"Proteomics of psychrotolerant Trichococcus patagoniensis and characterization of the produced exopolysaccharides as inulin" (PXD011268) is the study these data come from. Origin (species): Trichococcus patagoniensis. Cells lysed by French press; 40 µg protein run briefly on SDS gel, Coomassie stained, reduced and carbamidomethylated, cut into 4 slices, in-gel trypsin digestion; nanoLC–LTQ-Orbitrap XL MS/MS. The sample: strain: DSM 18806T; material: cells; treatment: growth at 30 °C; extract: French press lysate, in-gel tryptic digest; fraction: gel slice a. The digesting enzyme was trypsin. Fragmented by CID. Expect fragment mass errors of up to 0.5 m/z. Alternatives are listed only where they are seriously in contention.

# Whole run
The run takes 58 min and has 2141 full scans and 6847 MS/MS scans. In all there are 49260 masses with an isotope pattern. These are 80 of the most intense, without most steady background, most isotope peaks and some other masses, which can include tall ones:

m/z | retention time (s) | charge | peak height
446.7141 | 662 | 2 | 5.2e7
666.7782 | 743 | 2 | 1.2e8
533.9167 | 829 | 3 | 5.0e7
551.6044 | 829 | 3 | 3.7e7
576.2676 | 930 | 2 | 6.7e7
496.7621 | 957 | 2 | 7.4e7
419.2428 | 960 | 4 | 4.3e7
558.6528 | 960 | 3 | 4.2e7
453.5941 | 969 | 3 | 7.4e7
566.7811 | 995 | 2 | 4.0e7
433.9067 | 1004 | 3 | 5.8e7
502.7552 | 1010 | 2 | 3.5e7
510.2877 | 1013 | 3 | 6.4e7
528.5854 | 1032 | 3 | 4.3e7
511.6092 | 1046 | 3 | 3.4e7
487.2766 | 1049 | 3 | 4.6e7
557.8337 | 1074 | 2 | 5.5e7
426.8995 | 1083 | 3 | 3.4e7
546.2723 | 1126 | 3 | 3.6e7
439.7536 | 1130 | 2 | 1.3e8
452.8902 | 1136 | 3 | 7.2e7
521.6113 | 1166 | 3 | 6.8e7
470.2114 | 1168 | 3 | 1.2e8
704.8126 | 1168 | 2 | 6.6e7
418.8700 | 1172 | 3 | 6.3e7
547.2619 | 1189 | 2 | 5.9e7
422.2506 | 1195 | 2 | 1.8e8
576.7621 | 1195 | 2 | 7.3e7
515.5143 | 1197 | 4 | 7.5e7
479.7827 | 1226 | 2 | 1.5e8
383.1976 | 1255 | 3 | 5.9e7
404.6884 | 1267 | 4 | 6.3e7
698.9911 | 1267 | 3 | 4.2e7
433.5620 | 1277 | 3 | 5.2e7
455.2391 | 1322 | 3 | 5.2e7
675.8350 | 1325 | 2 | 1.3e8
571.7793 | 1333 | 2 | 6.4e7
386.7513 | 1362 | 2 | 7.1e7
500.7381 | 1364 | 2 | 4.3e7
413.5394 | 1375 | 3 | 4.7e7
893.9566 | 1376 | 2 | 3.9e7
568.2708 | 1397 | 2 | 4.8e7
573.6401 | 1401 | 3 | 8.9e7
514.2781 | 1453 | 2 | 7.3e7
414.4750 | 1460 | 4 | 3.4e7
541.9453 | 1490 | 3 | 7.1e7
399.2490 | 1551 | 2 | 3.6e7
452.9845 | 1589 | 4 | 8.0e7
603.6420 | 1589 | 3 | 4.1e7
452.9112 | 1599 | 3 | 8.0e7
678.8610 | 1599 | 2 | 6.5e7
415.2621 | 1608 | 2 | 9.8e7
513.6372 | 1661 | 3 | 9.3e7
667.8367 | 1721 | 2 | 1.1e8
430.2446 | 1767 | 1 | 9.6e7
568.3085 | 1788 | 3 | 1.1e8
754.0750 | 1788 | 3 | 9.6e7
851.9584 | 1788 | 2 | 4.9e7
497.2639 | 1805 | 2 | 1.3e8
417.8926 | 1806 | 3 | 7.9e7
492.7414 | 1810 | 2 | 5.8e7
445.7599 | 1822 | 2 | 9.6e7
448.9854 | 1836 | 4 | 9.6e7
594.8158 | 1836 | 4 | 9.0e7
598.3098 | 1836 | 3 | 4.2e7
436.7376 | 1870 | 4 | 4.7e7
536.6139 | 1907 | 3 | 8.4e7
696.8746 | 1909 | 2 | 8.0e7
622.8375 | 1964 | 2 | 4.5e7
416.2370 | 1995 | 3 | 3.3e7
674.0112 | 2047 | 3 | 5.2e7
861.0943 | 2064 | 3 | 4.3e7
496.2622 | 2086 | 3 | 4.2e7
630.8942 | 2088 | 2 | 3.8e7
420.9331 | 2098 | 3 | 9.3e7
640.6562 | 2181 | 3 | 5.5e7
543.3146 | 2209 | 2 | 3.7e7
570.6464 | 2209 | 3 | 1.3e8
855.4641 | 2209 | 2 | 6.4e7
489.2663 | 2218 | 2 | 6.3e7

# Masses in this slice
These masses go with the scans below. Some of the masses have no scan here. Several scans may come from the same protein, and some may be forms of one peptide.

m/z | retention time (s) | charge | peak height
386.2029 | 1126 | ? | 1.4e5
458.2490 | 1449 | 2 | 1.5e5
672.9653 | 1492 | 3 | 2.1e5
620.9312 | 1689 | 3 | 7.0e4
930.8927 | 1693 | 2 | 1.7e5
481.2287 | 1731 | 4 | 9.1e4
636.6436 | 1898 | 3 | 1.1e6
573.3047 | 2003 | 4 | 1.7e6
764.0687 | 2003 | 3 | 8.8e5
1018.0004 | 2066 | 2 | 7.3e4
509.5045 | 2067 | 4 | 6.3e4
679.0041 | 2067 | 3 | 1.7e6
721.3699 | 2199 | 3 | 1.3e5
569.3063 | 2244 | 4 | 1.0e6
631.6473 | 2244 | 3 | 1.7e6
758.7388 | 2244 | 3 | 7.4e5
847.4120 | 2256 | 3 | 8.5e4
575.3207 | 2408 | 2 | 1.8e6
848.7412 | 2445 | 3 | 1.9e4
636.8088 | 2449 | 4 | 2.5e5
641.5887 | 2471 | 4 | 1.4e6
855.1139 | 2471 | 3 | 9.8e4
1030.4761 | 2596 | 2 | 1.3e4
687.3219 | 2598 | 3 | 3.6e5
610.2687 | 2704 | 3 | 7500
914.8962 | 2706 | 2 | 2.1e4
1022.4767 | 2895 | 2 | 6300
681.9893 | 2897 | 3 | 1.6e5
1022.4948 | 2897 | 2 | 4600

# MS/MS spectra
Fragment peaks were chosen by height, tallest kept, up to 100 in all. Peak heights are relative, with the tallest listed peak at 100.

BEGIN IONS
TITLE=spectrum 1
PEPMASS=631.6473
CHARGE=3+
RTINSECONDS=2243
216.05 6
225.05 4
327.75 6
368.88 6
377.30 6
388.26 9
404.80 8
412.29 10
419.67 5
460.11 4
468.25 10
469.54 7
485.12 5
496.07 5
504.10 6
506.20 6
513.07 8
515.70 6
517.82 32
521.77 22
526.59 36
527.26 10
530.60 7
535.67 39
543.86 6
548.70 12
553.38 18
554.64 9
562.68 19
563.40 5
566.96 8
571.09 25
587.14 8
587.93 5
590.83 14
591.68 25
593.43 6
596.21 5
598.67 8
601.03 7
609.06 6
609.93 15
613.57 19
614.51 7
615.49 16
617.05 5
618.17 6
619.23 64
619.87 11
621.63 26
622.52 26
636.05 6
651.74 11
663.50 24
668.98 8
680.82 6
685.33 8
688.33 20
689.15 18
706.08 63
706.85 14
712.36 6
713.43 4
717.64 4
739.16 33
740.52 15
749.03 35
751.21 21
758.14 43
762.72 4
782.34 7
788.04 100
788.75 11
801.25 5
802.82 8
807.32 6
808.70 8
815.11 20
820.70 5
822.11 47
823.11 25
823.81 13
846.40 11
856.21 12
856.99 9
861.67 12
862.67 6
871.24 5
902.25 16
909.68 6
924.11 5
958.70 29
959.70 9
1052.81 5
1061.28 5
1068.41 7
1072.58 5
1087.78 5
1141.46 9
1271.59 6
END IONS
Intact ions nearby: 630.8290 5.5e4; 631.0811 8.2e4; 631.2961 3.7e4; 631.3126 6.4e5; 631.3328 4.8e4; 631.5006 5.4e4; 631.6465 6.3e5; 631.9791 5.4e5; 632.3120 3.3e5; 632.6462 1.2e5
Putative peptide: LHIGNAYSTIAC[Carbamidomethyl]DVMAR at M+1
How sure: confident
Competing matches: none close
Protein: Methionine--tRNA ligase (metG, A0A2T5IPC9)
Peaks accounted for: 377.30 y(3) | 468.25 y(8) 2+ | 535.67 b(10) 2+ or b(5) | 553.38 y(10)-H2O 2+ | 562.68 y(10) 2+ or b(11)-H2O 2+ | 651.74 b(12) 2+ | 758.14 b(14) 2+ | 815.11 b(15)-H2O 2+ | 823.81 b(15) 2+

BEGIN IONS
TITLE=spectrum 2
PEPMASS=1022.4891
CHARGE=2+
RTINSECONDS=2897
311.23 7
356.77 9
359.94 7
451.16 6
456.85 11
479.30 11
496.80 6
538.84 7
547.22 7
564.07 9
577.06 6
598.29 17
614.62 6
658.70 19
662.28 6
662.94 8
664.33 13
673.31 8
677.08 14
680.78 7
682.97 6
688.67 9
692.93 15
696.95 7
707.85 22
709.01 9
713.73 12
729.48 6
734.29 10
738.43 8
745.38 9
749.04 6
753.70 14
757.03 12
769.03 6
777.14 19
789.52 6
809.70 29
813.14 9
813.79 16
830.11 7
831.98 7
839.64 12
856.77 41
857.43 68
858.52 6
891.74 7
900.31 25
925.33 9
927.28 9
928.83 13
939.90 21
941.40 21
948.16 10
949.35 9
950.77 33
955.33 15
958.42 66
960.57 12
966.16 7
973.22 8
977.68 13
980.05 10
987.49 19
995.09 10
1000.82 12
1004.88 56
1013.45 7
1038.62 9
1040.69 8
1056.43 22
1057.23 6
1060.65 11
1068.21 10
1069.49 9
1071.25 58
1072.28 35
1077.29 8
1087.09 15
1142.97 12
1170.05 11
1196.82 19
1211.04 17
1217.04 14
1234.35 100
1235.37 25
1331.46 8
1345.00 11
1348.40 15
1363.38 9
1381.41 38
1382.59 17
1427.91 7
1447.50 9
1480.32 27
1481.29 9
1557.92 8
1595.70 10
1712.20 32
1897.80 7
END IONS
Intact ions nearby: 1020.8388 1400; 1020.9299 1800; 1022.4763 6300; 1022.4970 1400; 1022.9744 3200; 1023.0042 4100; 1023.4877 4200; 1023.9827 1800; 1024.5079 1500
Putative peptide: LMGFDVFYLTGSDEHGQK
How sure: confident
Competing matches: none close
Protein: Methionine--tRNA ligase (metG, A0A2T5IPC9)
Peaks accounted for: 451.16 y(4)-H2O | 564.07 b(5) | 598.29 y(5) | 662.94 b(6) | 856.77 b(15) 2+ | 857.43 y(8) | 858.52 y(8) isotope | 900.31 y(16) 2+ | 955.33 b(8)-H2O | 958.42 y(9) | 973.22 b(8) | 1013.45 precursor-H2O 2+ | 1068.21 b(9)-H2O | 1071.25 y(10) | 1072.28 y(10) isotope | 1234.35 y(11) | 1235.37 y(11) isotope | 1331.46 b(12) | 1363.38 y(12)-H2O | 1381.41 y(12) | 1382.59 y(12) isotope | 1480.32 y(13) | 1481.29 y(13) isotope | 1595.70 y(14) | 1897.80 b(17)

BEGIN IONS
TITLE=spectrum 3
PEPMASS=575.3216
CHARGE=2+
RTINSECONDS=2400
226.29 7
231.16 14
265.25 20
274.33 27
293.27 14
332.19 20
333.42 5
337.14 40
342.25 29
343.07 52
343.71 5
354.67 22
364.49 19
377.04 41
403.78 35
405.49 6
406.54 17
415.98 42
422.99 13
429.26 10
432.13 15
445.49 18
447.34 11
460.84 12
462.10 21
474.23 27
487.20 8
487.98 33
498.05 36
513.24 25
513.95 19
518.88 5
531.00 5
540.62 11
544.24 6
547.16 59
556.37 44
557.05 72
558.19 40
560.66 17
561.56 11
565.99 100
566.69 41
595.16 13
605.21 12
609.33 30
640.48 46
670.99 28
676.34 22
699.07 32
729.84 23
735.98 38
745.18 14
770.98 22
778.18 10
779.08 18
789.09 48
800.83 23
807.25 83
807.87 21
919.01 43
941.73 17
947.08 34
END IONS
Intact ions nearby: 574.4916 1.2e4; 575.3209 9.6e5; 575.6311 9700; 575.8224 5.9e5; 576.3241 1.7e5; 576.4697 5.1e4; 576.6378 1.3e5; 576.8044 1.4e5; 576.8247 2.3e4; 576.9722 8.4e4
Putative peptide: TTFTWGIPVK
How sure: confident
Competing matches: none close
Protein: Methionine--tRNA ligase (metG, A0A2T5IPC9)
Peaks accounted for: 343.07 y(3) | 422.99 a(4) | 474.23 y(8) 2+ | 513.24 y(5) | 565.99 precursor-H2O 2+ | 699.07 y(6) | 807.25 b(7) | 947.08 y(8)

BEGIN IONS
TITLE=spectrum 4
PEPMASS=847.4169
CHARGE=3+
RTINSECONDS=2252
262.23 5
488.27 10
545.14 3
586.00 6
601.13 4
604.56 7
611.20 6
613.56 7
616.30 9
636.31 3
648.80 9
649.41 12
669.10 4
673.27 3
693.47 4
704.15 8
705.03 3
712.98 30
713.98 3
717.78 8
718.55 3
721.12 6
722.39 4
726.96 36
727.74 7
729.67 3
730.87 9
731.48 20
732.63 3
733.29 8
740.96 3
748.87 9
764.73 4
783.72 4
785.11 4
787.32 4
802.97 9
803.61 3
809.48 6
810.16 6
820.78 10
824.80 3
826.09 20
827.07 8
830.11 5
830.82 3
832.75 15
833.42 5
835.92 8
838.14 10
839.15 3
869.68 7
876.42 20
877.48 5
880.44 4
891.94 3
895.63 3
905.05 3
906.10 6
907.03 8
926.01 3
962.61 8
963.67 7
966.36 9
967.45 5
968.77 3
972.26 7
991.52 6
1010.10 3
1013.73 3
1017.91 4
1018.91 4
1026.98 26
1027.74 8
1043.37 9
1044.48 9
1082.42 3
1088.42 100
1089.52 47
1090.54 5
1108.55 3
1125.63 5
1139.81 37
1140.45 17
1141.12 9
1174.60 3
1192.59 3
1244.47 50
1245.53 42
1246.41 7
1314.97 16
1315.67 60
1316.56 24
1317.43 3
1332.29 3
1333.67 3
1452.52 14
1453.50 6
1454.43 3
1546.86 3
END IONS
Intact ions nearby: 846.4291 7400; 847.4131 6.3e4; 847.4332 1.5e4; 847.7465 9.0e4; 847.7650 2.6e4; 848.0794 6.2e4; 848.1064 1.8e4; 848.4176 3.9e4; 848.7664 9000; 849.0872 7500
Putative peptide: YADRLLAYYDAHPDFIQPESR
How sure: confident
Competing matches: none close
Protein: Methionine--tRNA ligase (metG, A0A2T5IPC9)
Peaks accounted for: 262.23 y(2) | 488.27 y(4) | 616.30 y(5) | 648.80 y(11) 2+ | 717.78 b(12)-H2O 2+ or b(18) 3+ | 726.96 b(12) 2+ | 832.75 b(14) 2+ | 876.42 y(7) | 877.48 y(7) isotope | 905.05 y(15) 2+ | 966.36 b(8) | 967.45 b(8) isotope | 991.52 y(8) | 1026.98 b(17) 2+ | 1088.42 y(9) | 1089.52 y(9) isotope | 1139.81 b(19) 2+ | 1244.47 b(10) | 1245.53 b(10) isotope | 1315.67 b(11) | 1316.56 b(11) isotope | 1452.52 b(12) | 1453.50 b(12) isotope

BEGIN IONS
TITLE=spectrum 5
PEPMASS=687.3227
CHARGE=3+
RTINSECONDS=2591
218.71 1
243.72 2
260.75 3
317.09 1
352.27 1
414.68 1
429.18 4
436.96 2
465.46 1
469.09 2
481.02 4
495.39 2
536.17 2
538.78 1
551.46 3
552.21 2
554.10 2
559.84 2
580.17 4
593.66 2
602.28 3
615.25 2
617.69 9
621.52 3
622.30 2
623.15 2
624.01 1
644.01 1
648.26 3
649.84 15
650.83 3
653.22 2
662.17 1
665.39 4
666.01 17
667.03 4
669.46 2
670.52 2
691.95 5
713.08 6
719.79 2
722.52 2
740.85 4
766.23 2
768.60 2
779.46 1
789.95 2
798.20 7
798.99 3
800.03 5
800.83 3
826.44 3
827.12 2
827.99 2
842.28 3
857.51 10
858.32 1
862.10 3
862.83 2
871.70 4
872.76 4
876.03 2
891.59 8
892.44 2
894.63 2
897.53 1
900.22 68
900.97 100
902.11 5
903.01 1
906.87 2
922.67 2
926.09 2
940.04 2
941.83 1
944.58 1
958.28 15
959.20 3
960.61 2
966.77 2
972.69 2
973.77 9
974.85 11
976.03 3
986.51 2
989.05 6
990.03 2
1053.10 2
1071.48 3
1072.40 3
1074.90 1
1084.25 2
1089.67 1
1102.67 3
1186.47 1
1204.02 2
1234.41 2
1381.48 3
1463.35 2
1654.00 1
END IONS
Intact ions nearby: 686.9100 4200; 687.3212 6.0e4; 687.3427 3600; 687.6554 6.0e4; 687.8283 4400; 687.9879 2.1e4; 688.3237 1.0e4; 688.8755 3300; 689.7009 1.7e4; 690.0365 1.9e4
Against scan 2, the neutral mass is about 15.98 Da heavier. The peaks in common include that scan's y(8), y(9), y(10), y(11), y(12) and y(16) 2+. Moved by the same mass: that scan's b(8) to 989.05.
Putative peptide: LM[Oxidation]GFDVFYLTGSDEHGQK
How sure: confident
Competing matches: none close
Protein: Methionine--tRNA ligase (metG, A0A2T5IPC9)
Peaks accounted for: 260.75 b(2) | 429.18 y(8) 2+ | 602.28 b(10) 2+ | 617.69 y(11) 2+ | 649.84 y(17) 3+ | 713.08 y(6) | 740.85 y(13) 2+ | 800.03 y(7) | 800.83 y(7) isotope | 857.51 y(8) | 858.32 y(8) isotope | 871.70 y(15) 2+ | 900.22 y(16) 2+ | 958.28 y(9) | 959.20 y(9) isotope | 973.77 y(17) 2+ | 989.05 b(8) | 990.03 b(8) isotope | 1071.48 y(10) | 1084.25 b(9)-H2O | 1234.41 y(11) | 1381.48 y(12)

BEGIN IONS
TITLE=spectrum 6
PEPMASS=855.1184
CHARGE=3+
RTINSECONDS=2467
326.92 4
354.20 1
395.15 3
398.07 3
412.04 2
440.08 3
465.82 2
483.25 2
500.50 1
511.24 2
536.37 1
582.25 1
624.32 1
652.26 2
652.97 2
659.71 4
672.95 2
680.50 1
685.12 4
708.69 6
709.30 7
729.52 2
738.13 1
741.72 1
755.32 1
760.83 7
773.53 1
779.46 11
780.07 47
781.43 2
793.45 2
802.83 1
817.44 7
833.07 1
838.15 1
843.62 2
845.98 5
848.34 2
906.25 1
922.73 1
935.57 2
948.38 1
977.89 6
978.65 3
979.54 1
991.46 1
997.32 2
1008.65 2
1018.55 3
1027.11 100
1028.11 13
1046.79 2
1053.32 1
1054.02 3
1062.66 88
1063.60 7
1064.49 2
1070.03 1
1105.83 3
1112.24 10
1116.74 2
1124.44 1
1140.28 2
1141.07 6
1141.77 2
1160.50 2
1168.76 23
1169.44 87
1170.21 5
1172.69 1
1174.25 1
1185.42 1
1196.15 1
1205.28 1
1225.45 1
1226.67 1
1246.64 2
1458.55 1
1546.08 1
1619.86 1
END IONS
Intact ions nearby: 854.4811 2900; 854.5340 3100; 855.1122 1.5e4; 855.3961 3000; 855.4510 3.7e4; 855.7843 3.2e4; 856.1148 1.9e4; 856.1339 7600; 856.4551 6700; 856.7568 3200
Putative peptide: IIGGVAPSGHEVELVKEESYFFR
How sure: confident
Competing matches: none close
Protein: Methionine--tRNA ligase (metG, A0A2T5IPC9)
Peaks accounted for: 483.25 y(11) 3+ | 652.97 y(16) 3+ | 659.71 y(10) 2+ | 780.07 y(21) 3+ | 1027.11 y(17) 2+ | 1062.66 y(18) 2+ | 1105.83 y(8) | 1112.24 y(19) 2+ | 1169.44 y(21) 2+

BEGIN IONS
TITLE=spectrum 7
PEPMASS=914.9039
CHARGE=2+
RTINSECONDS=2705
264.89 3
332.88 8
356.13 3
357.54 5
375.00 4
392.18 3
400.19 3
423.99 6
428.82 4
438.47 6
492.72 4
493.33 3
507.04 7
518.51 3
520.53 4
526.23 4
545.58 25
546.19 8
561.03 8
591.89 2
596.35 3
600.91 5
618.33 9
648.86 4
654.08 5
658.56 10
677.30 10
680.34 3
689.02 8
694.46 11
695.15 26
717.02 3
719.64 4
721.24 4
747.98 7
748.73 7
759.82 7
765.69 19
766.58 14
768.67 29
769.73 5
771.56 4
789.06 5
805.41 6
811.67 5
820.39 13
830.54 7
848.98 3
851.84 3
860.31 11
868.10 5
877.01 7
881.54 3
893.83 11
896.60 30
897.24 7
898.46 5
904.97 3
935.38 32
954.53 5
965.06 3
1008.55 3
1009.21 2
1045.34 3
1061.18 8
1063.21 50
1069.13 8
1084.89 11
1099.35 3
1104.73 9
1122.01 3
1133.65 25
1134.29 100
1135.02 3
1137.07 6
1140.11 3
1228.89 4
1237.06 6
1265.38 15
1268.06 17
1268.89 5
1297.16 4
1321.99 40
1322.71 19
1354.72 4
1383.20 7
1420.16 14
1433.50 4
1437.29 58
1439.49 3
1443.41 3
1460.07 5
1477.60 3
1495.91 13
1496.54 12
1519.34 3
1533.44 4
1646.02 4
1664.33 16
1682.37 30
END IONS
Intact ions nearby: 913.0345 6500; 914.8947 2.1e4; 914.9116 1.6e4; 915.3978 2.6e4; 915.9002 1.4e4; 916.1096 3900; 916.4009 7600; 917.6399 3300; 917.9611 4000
Putative peptide: EYVDGMAQDMQDLWK
How sure: confident
Competing matches: none close
Protein: Methionine--tRNA ligase (metG, A0A2T5IPC9)
Peaks accounted for: 264.89 a(2) | 332.88 y(2) | 392.18 b(3) | 507.04 b(4) | 546.19 b(5)-H2O | 561.03 y(4) | 677.30 b(6)-H2O | 689.02 y(5) | 695.15 b(6) | 768.67 y(13) 2+ | 820.39 y(6) | 935.38 y(7) | 1009.21 b(9) | 1045.34 y(8)-H2O | 1063.21 y(8) | 1134.29 y(9) | 1265.38 y(10) | 1322.71 y(11) | 1437.29 y(12) | 1496.54 b(13) | 1664.33 b(14)-H2O | 1682.37 b(14)

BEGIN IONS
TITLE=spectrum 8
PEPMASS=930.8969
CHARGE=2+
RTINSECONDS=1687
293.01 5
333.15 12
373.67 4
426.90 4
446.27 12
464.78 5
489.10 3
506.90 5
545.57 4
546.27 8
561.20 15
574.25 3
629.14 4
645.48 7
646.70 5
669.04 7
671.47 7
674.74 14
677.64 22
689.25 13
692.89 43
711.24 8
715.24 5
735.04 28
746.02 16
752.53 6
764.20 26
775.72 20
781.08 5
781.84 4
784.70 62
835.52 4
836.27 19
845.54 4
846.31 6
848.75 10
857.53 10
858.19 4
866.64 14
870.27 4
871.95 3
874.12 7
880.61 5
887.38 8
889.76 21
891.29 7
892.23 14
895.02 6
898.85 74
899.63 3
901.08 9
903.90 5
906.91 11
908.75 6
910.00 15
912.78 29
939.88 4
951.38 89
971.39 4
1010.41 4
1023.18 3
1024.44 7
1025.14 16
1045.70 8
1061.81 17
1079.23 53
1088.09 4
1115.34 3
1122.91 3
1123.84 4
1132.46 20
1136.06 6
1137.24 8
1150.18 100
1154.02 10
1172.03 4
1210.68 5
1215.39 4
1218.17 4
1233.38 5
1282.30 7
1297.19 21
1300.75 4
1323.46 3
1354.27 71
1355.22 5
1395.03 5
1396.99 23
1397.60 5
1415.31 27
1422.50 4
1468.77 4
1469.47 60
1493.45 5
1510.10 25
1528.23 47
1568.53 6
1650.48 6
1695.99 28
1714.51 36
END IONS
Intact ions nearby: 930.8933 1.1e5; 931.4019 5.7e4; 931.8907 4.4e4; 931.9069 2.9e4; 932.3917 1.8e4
Against scan 7, this peptide measures about 31.99 Da heavier. Recurring here: that scan's b(4), y(2), y(4) and y(5). Shifted by that mass: scan 7's b(13) to 1528.23, b(14) to 1714.51, y(10) to 1297.19, y(11) to 1354.27, y(12) to 1469.47.
Putative peptide: EYVDGM[Oxidation]AQDM[Oxidation]QDLWK
How sure: confident
Competing matches: none close
Protein: Methionine--tRNA ligase (metG, A0A2T5IPC9)
Peaks accounted for: 293.01 b(2) | 333.15 y(2) | 446.27 y(3) | 489.10 b(4)-H2O | 506.90 b(4) | 561.20 y(4) | 677.64 y(11) 2+ | 689.25 y(5) | 692.89 b(6)-H2O | 711.24 b(6) | 735.04 y(12) 2+ | 764.20 b(7)-H2O | 775.72 y(13)-H2O 2+ | 784.70 y(13) 2+ | 836.27 y(6) | 866.64 y(14) 2+ | 892.23 b(8)-H2O | 910.00 b(8) | 951.38 y(7) | 1025.14 b(9) | 1079.23 y(8) | 1150.18 y(9) | 1154.02 b(10)-H2O | 1172.03 b(10) | 1282.30 b(11)-H2O | 1297.19 y(10) | 1354.27 y(11) | 1355.22 y(11) isotope | 1415.31 b(12) | 1469.47 y(12) | 1528.23 b(13) | 1568.53 y(13) | 1714.51 b(14)

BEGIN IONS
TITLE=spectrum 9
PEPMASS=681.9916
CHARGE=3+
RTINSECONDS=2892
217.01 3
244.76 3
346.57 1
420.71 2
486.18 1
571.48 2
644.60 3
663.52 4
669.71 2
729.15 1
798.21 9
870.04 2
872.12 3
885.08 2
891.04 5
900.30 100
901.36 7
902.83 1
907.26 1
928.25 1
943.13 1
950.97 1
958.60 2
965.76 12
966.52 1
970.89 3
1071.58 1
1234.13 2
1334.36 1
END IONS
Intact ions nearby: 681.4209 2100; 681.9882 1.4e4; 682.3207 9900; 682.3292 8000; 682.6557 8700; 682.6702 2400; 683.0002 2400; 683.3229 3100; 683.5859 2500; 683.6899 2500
Relative to scan 5, the neutral mass is about 15.99 Da lighter. Recurring here: that scan's y(15) 2+ and y(16) 2+. Shifted by that mass, divided by the ion's charge: scan 5's y(17) 2+ to 965.76, y(17) 3+ to 644.60.
Putative peptide: LMGFDVFYLTGSDEHGQK
How sure: confident
Competing matches: none close
Protein: Methionine--tRNA ligase (metG, A0A2T5IPC9)
Peaks accounted for: 217.01 a(2) | 644.60 y(17) 3+ | 798.21 y(14) 2+ | 872.12 y(15) 2+ | 900.30 y(16) 2+ | 965.76 y(17) 2+

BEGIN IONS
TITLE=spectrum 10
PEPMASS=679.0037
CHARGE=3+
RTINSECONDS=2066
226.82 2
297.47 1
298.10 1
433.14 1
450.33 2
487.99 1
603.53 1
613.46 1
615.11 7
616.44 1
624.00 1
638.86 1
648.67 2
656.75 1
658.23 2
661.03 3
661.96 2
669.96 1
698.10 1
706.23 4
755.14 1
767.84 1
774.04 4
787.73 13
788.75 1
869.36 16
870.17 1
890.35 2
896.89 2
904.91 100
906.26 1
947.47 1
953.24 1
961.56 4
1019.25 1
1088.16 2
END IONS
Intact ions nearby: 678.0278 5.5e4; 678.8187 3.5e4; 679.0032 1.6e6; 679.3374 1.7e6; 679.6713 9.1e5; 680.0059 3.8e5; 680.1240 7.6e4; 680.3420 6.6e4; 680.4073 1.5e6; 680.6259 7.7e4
Relative to scan 4, this peptide measures about 505.24 Da lighter. Shared peaks include that scan's y(11) 2+ and y(15) 2+. Moved by the same mass, divided by the ion's charge: that scan's b(17) 2+ to 774.04 (b(13) 2+ here).
Putative peptide: LLAYYDAHPDFIQPESR
How sure: confident
Competing matches: none close
Protein: Methionine--tRNA ligase (metG, A0A2T5IPC9)
Peaks accounted for: 226.82 b(2) | 648.67 y(11) 2+ | 706.23 y(12) 2+ | 774.04 b(13) 2+ | 787.73 y(13) 2+ | 869.36 y(14) 2+ | 904.91 y(15) 2+ | 961.56 y(16) 2+

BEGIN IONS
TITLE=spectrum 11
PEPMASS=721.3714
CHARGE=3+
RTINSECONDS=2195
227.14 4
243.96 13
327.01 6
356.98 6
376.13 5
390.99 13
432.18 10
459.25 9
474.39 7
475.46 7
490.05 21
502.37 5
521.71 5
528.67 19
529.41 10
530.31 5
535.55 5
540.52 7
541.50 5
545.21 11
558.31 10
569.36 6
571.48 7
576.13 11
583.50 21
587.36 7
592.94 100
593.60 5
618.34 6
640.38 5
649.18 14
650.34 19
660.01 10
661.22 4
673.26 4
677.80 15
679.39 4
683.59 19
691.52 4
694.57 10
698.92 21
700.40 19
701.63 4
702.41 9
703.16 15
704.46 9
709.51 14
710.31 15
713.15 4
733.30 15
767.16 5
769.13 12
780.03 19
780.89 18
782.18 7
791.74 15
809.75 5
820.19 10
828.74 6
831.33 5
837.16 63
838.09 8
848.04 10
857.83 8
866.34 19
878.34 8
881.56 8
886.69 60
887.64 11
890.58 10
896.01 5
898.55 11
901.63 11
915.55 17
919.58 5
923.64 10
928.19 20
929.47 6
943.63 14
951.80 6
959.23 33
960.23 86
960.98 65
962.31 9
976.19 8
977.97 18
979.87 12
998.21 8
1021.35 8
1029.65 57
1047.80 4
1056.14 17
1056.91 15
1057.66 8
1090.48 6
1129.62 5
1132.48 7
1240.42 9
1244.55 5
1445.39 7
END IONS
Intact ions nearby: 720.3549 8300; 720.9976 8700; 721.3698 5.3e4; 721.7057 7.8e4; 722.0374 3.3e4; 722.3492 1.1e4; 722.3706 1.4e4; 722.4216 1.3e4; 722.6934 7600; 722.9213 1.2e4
Putative peptide: NEM[Oxidation]VNNFIKPGLEDLAVSR
How sure: confident
Competing matches: none close
Protein: Methionine--tRNA ligase (metG, A0A2T5IPC9)
Peaks accounted for: 243.96 b(2) or y(2)-H2O | 390.99 b(3) | 432.18 y(4) | 490.05 b(4) | 528.67 y(10) 2+ | 545.21 y(5) or b(9)-NH3 2+ | 558.31 y(15) 3+ | 592.94 y(11) 2+ | 649.18 y(12) 2+ | 660.01 y(6) | 780.03 y(14) 2+ | 837.16 y(15) 2+ | 848.04 b(7)-NH3 | 886.69 y(16) 2+ | 901.63 b(16) 2+ | 959.23 y(9) | 960.23 y(17) 2+ or b(8)-H2O | 977.97 b(8) | 1056.14 y(10)

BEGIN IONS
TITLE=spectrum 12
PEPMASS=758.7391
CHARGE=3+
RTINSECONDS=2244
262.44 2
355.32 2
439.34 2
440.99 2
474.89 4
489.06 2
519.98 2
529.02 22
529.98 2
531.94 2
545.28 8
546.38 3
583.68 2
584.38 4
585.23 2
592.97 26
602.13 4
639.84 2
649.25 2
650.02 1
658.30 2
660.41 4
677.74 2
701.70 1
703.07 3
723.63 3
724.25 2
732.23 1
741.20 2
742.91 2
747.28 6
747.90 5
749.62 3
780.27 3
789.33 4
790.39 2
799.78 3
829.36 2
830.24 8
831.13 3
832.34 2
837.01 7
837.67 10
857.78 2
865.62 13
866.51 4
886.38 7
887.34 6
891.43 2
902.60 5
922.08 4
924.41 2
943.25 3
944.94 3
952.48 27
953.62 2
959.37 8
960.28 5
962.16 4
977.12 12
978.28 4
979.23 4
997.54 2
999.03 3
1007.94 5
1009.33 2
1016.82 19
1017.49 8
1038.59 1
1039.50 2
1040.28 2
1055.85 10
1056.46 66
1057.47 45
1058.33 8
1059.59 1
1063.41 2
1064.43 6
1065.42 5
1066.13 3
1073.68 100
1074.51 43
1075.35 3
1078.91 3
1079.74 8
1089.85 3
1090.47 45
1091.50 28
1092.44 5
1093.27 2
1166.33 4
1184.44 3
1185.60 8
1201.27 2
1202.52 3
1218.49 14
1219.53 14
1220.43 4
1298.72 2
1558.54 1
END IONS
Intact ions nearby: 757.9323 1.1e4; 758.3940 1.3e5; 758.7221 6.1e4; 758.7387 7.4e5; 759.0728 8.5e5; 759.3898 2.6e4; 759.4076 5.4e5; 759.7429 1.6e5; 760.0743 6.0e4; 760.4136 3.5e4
Against scan 11, the neutral mass is about 112.10 Da heavier. Shared peaks include that scan's y(10), y(10) 2+, y(11) 2+, y(15) 2+ and y(16) 2+. Moved by the same mass: scan 11's b(4) to 602.13 (b(5) here), b(8) to 1090.47 (b(9) here).
Putative peptide: KNEMVNNFIKPGLEDLAVSR
How sure: confident
Competing matches: none close
Protein: Methionine--tRNA ligase (metG, A0A2T5IPC9)
Peaks accounted for: 489.06 b(8) 2+ | 529.02 y(10) 2+ | 545.28 y(5) | 546.38 y(5) isotope | 592.97 y(11) 2+ | 602.13 b(5) | 789.33 y(7) | 790.39 y(7) isotope | 830.24 b(7) | 831.13 b(7) isotope | 837.01 y(15) 2+ | 865.62 b(15) 2+ | 886.38 y(16) 2+ | 922.08 b(16) 2+ | 952.48 y(17) 2+ | 1016.82 y(18) 2+ | 1056.46 y(10) | 1057.47 y(10) isotope | 1073.68 y(19) 2+ | 1090.47 b(9) | 1091.50 b(9) isotope | 1218.49 b(10)

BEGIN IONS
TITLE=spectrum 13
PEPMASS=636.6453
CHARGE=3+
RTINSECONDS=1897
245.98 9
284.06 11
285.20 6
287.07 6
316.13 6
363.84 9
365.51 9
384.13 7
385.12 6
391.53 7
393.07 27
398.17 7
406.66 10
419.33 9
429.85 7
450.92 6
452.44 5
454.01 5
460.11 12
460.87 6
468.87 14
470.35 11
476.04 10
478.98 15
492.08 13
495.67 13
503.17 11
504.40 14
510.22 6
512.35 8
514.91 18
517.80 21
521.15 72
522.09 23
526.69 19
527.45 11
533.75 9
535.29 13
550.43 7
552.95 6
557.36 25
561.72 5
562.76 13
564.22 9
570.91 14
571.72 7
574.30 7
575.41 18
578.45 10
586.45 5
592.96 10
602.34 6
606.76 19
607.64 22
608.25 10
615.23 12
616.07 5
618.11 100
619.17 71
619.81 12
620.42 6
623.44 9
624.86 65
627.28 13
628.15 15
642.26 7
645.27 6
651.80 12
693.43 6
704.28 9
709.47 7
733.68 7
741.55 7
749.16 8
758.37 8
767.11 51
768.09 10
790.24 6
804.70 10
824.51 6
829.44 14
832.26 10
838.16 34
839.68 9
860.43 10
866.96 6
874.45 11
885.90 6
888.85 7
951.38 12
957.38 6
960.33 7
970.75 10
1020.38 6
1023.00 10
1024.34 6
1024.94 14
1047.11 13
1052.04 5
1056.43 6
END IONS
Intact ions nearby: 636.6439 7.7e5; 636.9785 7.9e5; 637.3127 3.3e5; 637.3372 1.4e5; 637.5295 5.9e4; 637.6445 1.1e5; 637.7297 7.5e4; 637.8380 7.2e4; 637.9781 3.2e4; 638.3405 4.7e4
Putative peptide: LHIGNAYSTIAC[Carbamidomethyl]DVM[Oxidation]AR
How sure: confident
Competing matches: none close
Protein: Methionine--tRNA ligase (metG, A0A2T5IPC9)
Peaks accounted for: 245.98 y(2) | 393.07 y(3) | 476.04 y(8) 2+ | 492.08 y(4) | 526.69 y(9) 2+ or b(10)-H2O 2+ | 535.29 b(5) | 651.80 y(11) 2+ or b(12) 2+ | 758.37 b(14) 2+ | 767.11 y(6) | 768.09 y(6) isotope | 829.44 y(15) 2+ | 838.16 y(7) | 951.38 y(8) | 957.38 b(9)

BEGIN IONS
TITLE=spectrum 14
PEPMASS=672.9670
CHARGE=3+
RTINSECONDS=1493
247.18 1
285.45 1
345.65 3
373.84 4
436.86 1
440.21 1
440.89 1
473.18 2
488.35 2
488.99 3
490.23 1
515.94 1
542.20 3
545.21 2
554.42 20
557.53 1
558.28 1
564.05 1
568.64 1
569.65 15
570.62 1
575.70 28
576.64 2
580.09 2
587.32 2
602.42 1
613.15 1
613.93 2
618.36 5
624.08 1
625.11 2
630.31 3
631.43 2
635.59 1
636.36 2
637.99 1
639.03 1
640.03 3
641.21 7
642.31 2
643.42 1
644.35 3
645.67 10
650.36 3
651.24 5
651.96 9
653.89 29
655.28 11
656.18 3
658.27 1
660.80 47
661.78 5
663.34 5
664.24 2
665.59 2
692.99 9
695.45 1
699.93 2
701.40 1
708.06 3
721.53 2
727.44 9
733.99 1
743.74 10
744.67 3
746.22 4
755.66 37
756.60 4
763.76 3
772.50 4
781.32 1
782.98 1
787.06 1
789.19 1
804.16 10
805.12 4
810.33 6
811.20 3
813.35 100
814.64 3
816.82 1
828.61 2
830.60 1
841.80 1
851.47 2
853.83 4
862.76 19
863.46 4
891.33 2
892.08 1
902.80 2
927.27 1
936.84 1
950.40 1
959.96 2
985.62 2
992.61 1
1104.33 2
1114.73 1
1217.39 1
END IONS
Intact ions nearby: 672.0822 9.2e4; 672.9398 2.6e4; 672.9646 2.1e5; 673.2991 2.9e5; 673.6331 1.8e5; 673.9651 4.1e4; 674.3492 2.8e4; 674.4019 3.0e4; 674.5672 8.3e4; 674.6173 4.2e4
Putative peptide: EYVDGM[Oxidation]AQDM[Oxidation]QDLWKR
How sure: confident
Competing matches: none close
Protein: Methionine--tRNA ligase (metG, A0A2T5IPC9)
Peaks accounted for: 554.42 y(8) 2+ | 569.65 y(14)-H2O 3+ | 575.70 y(14) 3+ | 618.36 y(9) 2+ | 653.89 y(10) 2+ | 727.44 y(11) 2+ | 755.66 y(12) 2+ or b(13)-H2O 2+ | 813.35 y(13) 2+ | 862.76 y(14) 2+

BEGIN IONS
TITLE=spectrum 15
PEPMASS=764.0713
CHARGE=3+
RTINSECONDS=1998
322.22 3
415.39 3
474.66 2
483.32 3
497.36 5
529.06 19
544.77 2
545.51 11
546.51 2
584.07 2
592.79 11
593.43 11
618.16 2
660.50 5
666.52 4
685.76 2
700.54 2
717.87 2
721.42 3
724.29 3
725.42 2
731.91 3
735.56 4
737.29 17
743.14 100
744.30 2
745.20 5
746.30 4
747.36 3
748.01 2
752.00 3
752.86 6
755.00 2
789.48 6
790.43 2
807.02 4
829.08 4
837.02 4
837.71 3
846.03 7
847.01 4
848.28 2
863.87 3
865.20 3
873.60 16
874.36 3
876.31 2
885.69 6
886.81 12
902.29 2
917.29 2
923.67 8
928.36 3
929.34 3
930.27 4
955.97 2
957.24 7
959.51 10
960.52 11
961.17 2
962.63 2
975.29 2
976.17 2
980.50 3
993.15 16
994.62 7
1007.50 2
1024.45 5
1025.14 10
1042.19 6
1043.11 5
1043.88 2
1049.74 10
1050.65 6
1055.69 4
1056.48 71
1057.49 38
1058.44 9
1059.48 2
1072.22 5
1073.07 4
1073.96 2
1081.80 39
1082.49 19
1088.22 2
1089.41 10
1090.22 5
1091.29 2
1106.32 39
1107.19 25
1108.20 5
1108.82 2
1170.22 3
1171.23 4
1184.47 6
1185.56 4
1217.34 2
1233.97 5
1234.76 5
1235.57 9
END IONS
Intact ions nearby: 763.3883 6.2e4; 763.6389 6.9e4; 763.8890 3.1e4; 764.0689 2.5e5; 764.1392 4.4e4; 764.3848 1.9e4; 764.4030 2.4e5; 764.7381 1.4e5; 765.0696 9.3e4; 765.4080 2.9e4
Compared with scan 12, the neutral mass is about 16.00 Da heavier. The peaks in common include that scan's y(10), y(10) 2+, y(11) 2+ and y(16) 2+. Shifted by that mass, divided by the ion's charge: that scan's b(5) to 618.16, b(9) to 1106.32, b(15) 2+ to 873.60, y(18) 2+ to 1024.45, y(19) 2+ to 1081.80.
Putative peptide: KNEM[Oxidation]VNNFIKPGLEDLAVSR
How sure: confident
Competing matches: none close
Protein: Methionine--tRNA ligase (metG, A0A2T5IPC9)
Peaks accounted for: 529.06 y(10) 2+ | 592.79 y(11) 2+ | 618.16 b(5) | 873.60 b(15) 2+ | 886.81 y(16) 2+ | 902.29 y(8) | 959.51 y(9) | 993.15 b(8) | 1024.45 y(18) 2+ | 1056.48 y(10) | 1057.49 y(10) isotope | 1081.80 y(19) 2+ | 1089.41 b(9)-NH3 | 1090.22 b(9)-NH3 isotope | 1106.32 b(9) | 1107.19 b(9) isotope | 1184.47 y(11) | 1185.56 y(11) isotope

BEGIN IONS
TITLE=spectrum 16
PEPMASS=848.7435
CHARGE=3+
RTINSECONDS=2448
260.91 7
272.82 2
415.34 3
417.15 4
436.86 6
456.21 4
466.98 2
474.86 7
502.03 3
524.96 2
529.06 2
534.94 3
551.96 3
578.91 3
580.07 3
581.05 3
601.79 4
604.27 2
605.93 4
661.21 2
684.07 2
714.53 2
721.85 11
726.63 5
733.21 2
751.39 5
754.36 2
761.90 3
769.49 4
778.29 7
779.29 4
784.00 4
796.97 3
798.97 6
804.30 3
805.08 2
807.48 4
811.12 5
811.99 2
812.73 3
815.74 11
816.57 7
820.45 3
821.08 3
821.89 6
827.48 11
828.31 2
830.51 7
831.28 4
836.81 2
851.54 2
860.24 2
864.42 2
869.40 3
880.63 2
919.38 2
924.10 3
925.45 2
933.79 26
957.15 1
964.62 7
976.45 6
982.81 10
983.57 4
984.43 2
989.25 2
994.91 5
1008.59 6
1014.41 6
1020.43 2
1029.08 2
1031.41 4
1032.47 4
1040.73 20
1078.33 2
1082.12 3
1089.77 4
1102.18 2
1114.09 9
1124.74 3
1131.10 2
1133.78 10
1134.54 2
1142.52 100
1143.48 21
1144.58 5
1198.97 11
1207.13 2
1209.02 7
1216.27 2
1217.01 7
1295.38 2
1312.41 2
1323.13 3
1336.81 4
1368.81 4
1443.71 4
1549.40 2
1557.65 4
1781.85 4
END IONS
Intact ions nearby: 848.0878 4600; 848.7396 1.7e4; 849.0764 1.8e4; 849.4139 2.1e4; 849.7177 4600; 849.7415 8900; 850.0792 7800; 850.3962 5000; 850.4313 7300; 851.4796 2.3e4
Against scan 5, this peptide measures about 484.26 Da heavier. The peaks in common include scan 5's b(8). Moved by the same mass, divided by the ion's charge: that scan's y(13) 2+ to 982.81 (y(17) 2+ here), y(15) 2+ to 1114.09 (y(19) 2+ here).
Putative peptide: LM[Oxidation]GFDVFYLTGSDEHGQKIENK
How sure: confident
Competing matches: none close
Protein: Methionine--tRNA ligase (metG, A0A2T5IPC9)
Peaks accounted for: 580.07 b(5) | 721.85 y(13) 2+ | 778.29 y(14) 2+ | 933.79 y(16) 2+ | 982.81 y(17) 2+ | 989.25 b(8) | 1040.73 y(18) 2+ | 1114.09 y(19) 2+ | 1142.52 y(20) 2+ or b(20) 2+

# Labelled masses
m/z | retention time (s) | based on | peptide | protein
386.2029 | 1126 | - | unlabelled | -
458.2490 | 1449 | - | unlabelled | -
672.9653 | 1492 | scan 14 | EYVDGM[Oxidation]AQDM[Oxidation]QDLWKR | metG
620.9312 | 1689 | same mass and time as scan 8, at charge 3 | EYVDGM[Oxidation]AQDM[Oxidation]QDLWK | metG
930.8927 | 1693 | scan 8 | EYVDGM[Oxidation]AQDM[Oxidation]QDLWK | metG
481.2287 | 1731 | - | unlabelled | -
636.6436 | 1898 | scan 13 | LHIGNAYSTIAC[Carbamidomethyl]DVM[Oxidation]AR | metG
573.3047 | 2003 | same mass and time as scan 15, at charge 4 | KNEM[Oxidation]VNNFIKPGLEDLAVSR | metG
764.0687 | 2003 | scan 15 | KNEM[Oxidation]VNNFIKPGLEDLAVSR | metG
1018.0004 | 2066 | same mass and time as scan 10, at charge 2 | LLAYYDAHPDFIQPESR | metG
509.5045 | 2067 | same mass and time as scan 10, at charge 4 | LLAYYDAHPDFIQPESR | metG
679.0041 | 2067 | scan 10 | LLAYYDAHPDFIQPESR | metG
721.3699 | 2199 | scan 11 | NEM[Oxidation]VNNFIKPGLEDLAVSR | metG
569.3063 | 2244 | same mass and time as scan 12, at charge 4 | KNEMVNNFIKPGLEDLAVSR | metG
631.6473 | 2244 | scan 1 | LHIGNAYSTIAC[Carbamidomethyl]DVMAR at M+1 | metG
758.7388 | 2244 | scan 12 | KNEMVNNFIKPGLEDLAVSR | metG
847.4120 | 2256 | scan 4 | YADRLLAYYDAHPDFIQPESR | metG
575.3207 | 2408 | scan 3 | TTFTWGIPVK | metG
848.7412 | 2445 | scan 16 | LM[Oxidation]GFDVFYLTGSDEHGQKIENK | metG
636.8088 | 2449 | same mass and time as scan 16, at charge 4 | LM[Oxidation]GFDVFYLTGSDEHGQKIENK | metG
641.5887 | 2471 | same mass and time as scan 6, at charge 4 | IIGGVAPSGHEVELVKEESYFFR | metG
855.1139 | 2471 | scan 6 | IIGGVAPSGHEVELVKEESYFFR | metG
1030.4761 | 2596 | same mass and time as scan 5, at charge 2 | LM[Oxidation]GFDVFYLTGSDEHGQK | metG
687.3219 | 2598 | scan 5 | LM[Oxidation]GFDVFYLTGSDEHGQK | metG
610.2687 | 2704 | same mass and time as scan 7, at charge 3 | EYVDGMAQDMQDLWK | metG
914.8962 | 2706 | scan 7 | EYVDGMAQDMQDLWK | metG
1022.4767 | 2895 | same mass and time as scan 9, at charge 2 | LMGFDVFYLTGSDEHGQK | metG
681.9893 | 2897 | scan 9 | LMGFDVFYLTGSDEHGQK | metG
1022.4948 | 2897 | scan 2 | LMGFDVFYLTGSDEHGQK | metG

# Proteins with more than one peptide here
- Scans 1, 2, 3, 4, 5, 6, 7, 8, 9, 10, 11, 12, 13, 14, 15 and 16: 11 peptides of Methionine--tRNA ligase (metG, A0A2T5IPC9). These scans cover residues 21-37, 41-62, 72-87, 153-175 and 179-229 of its 672 residues.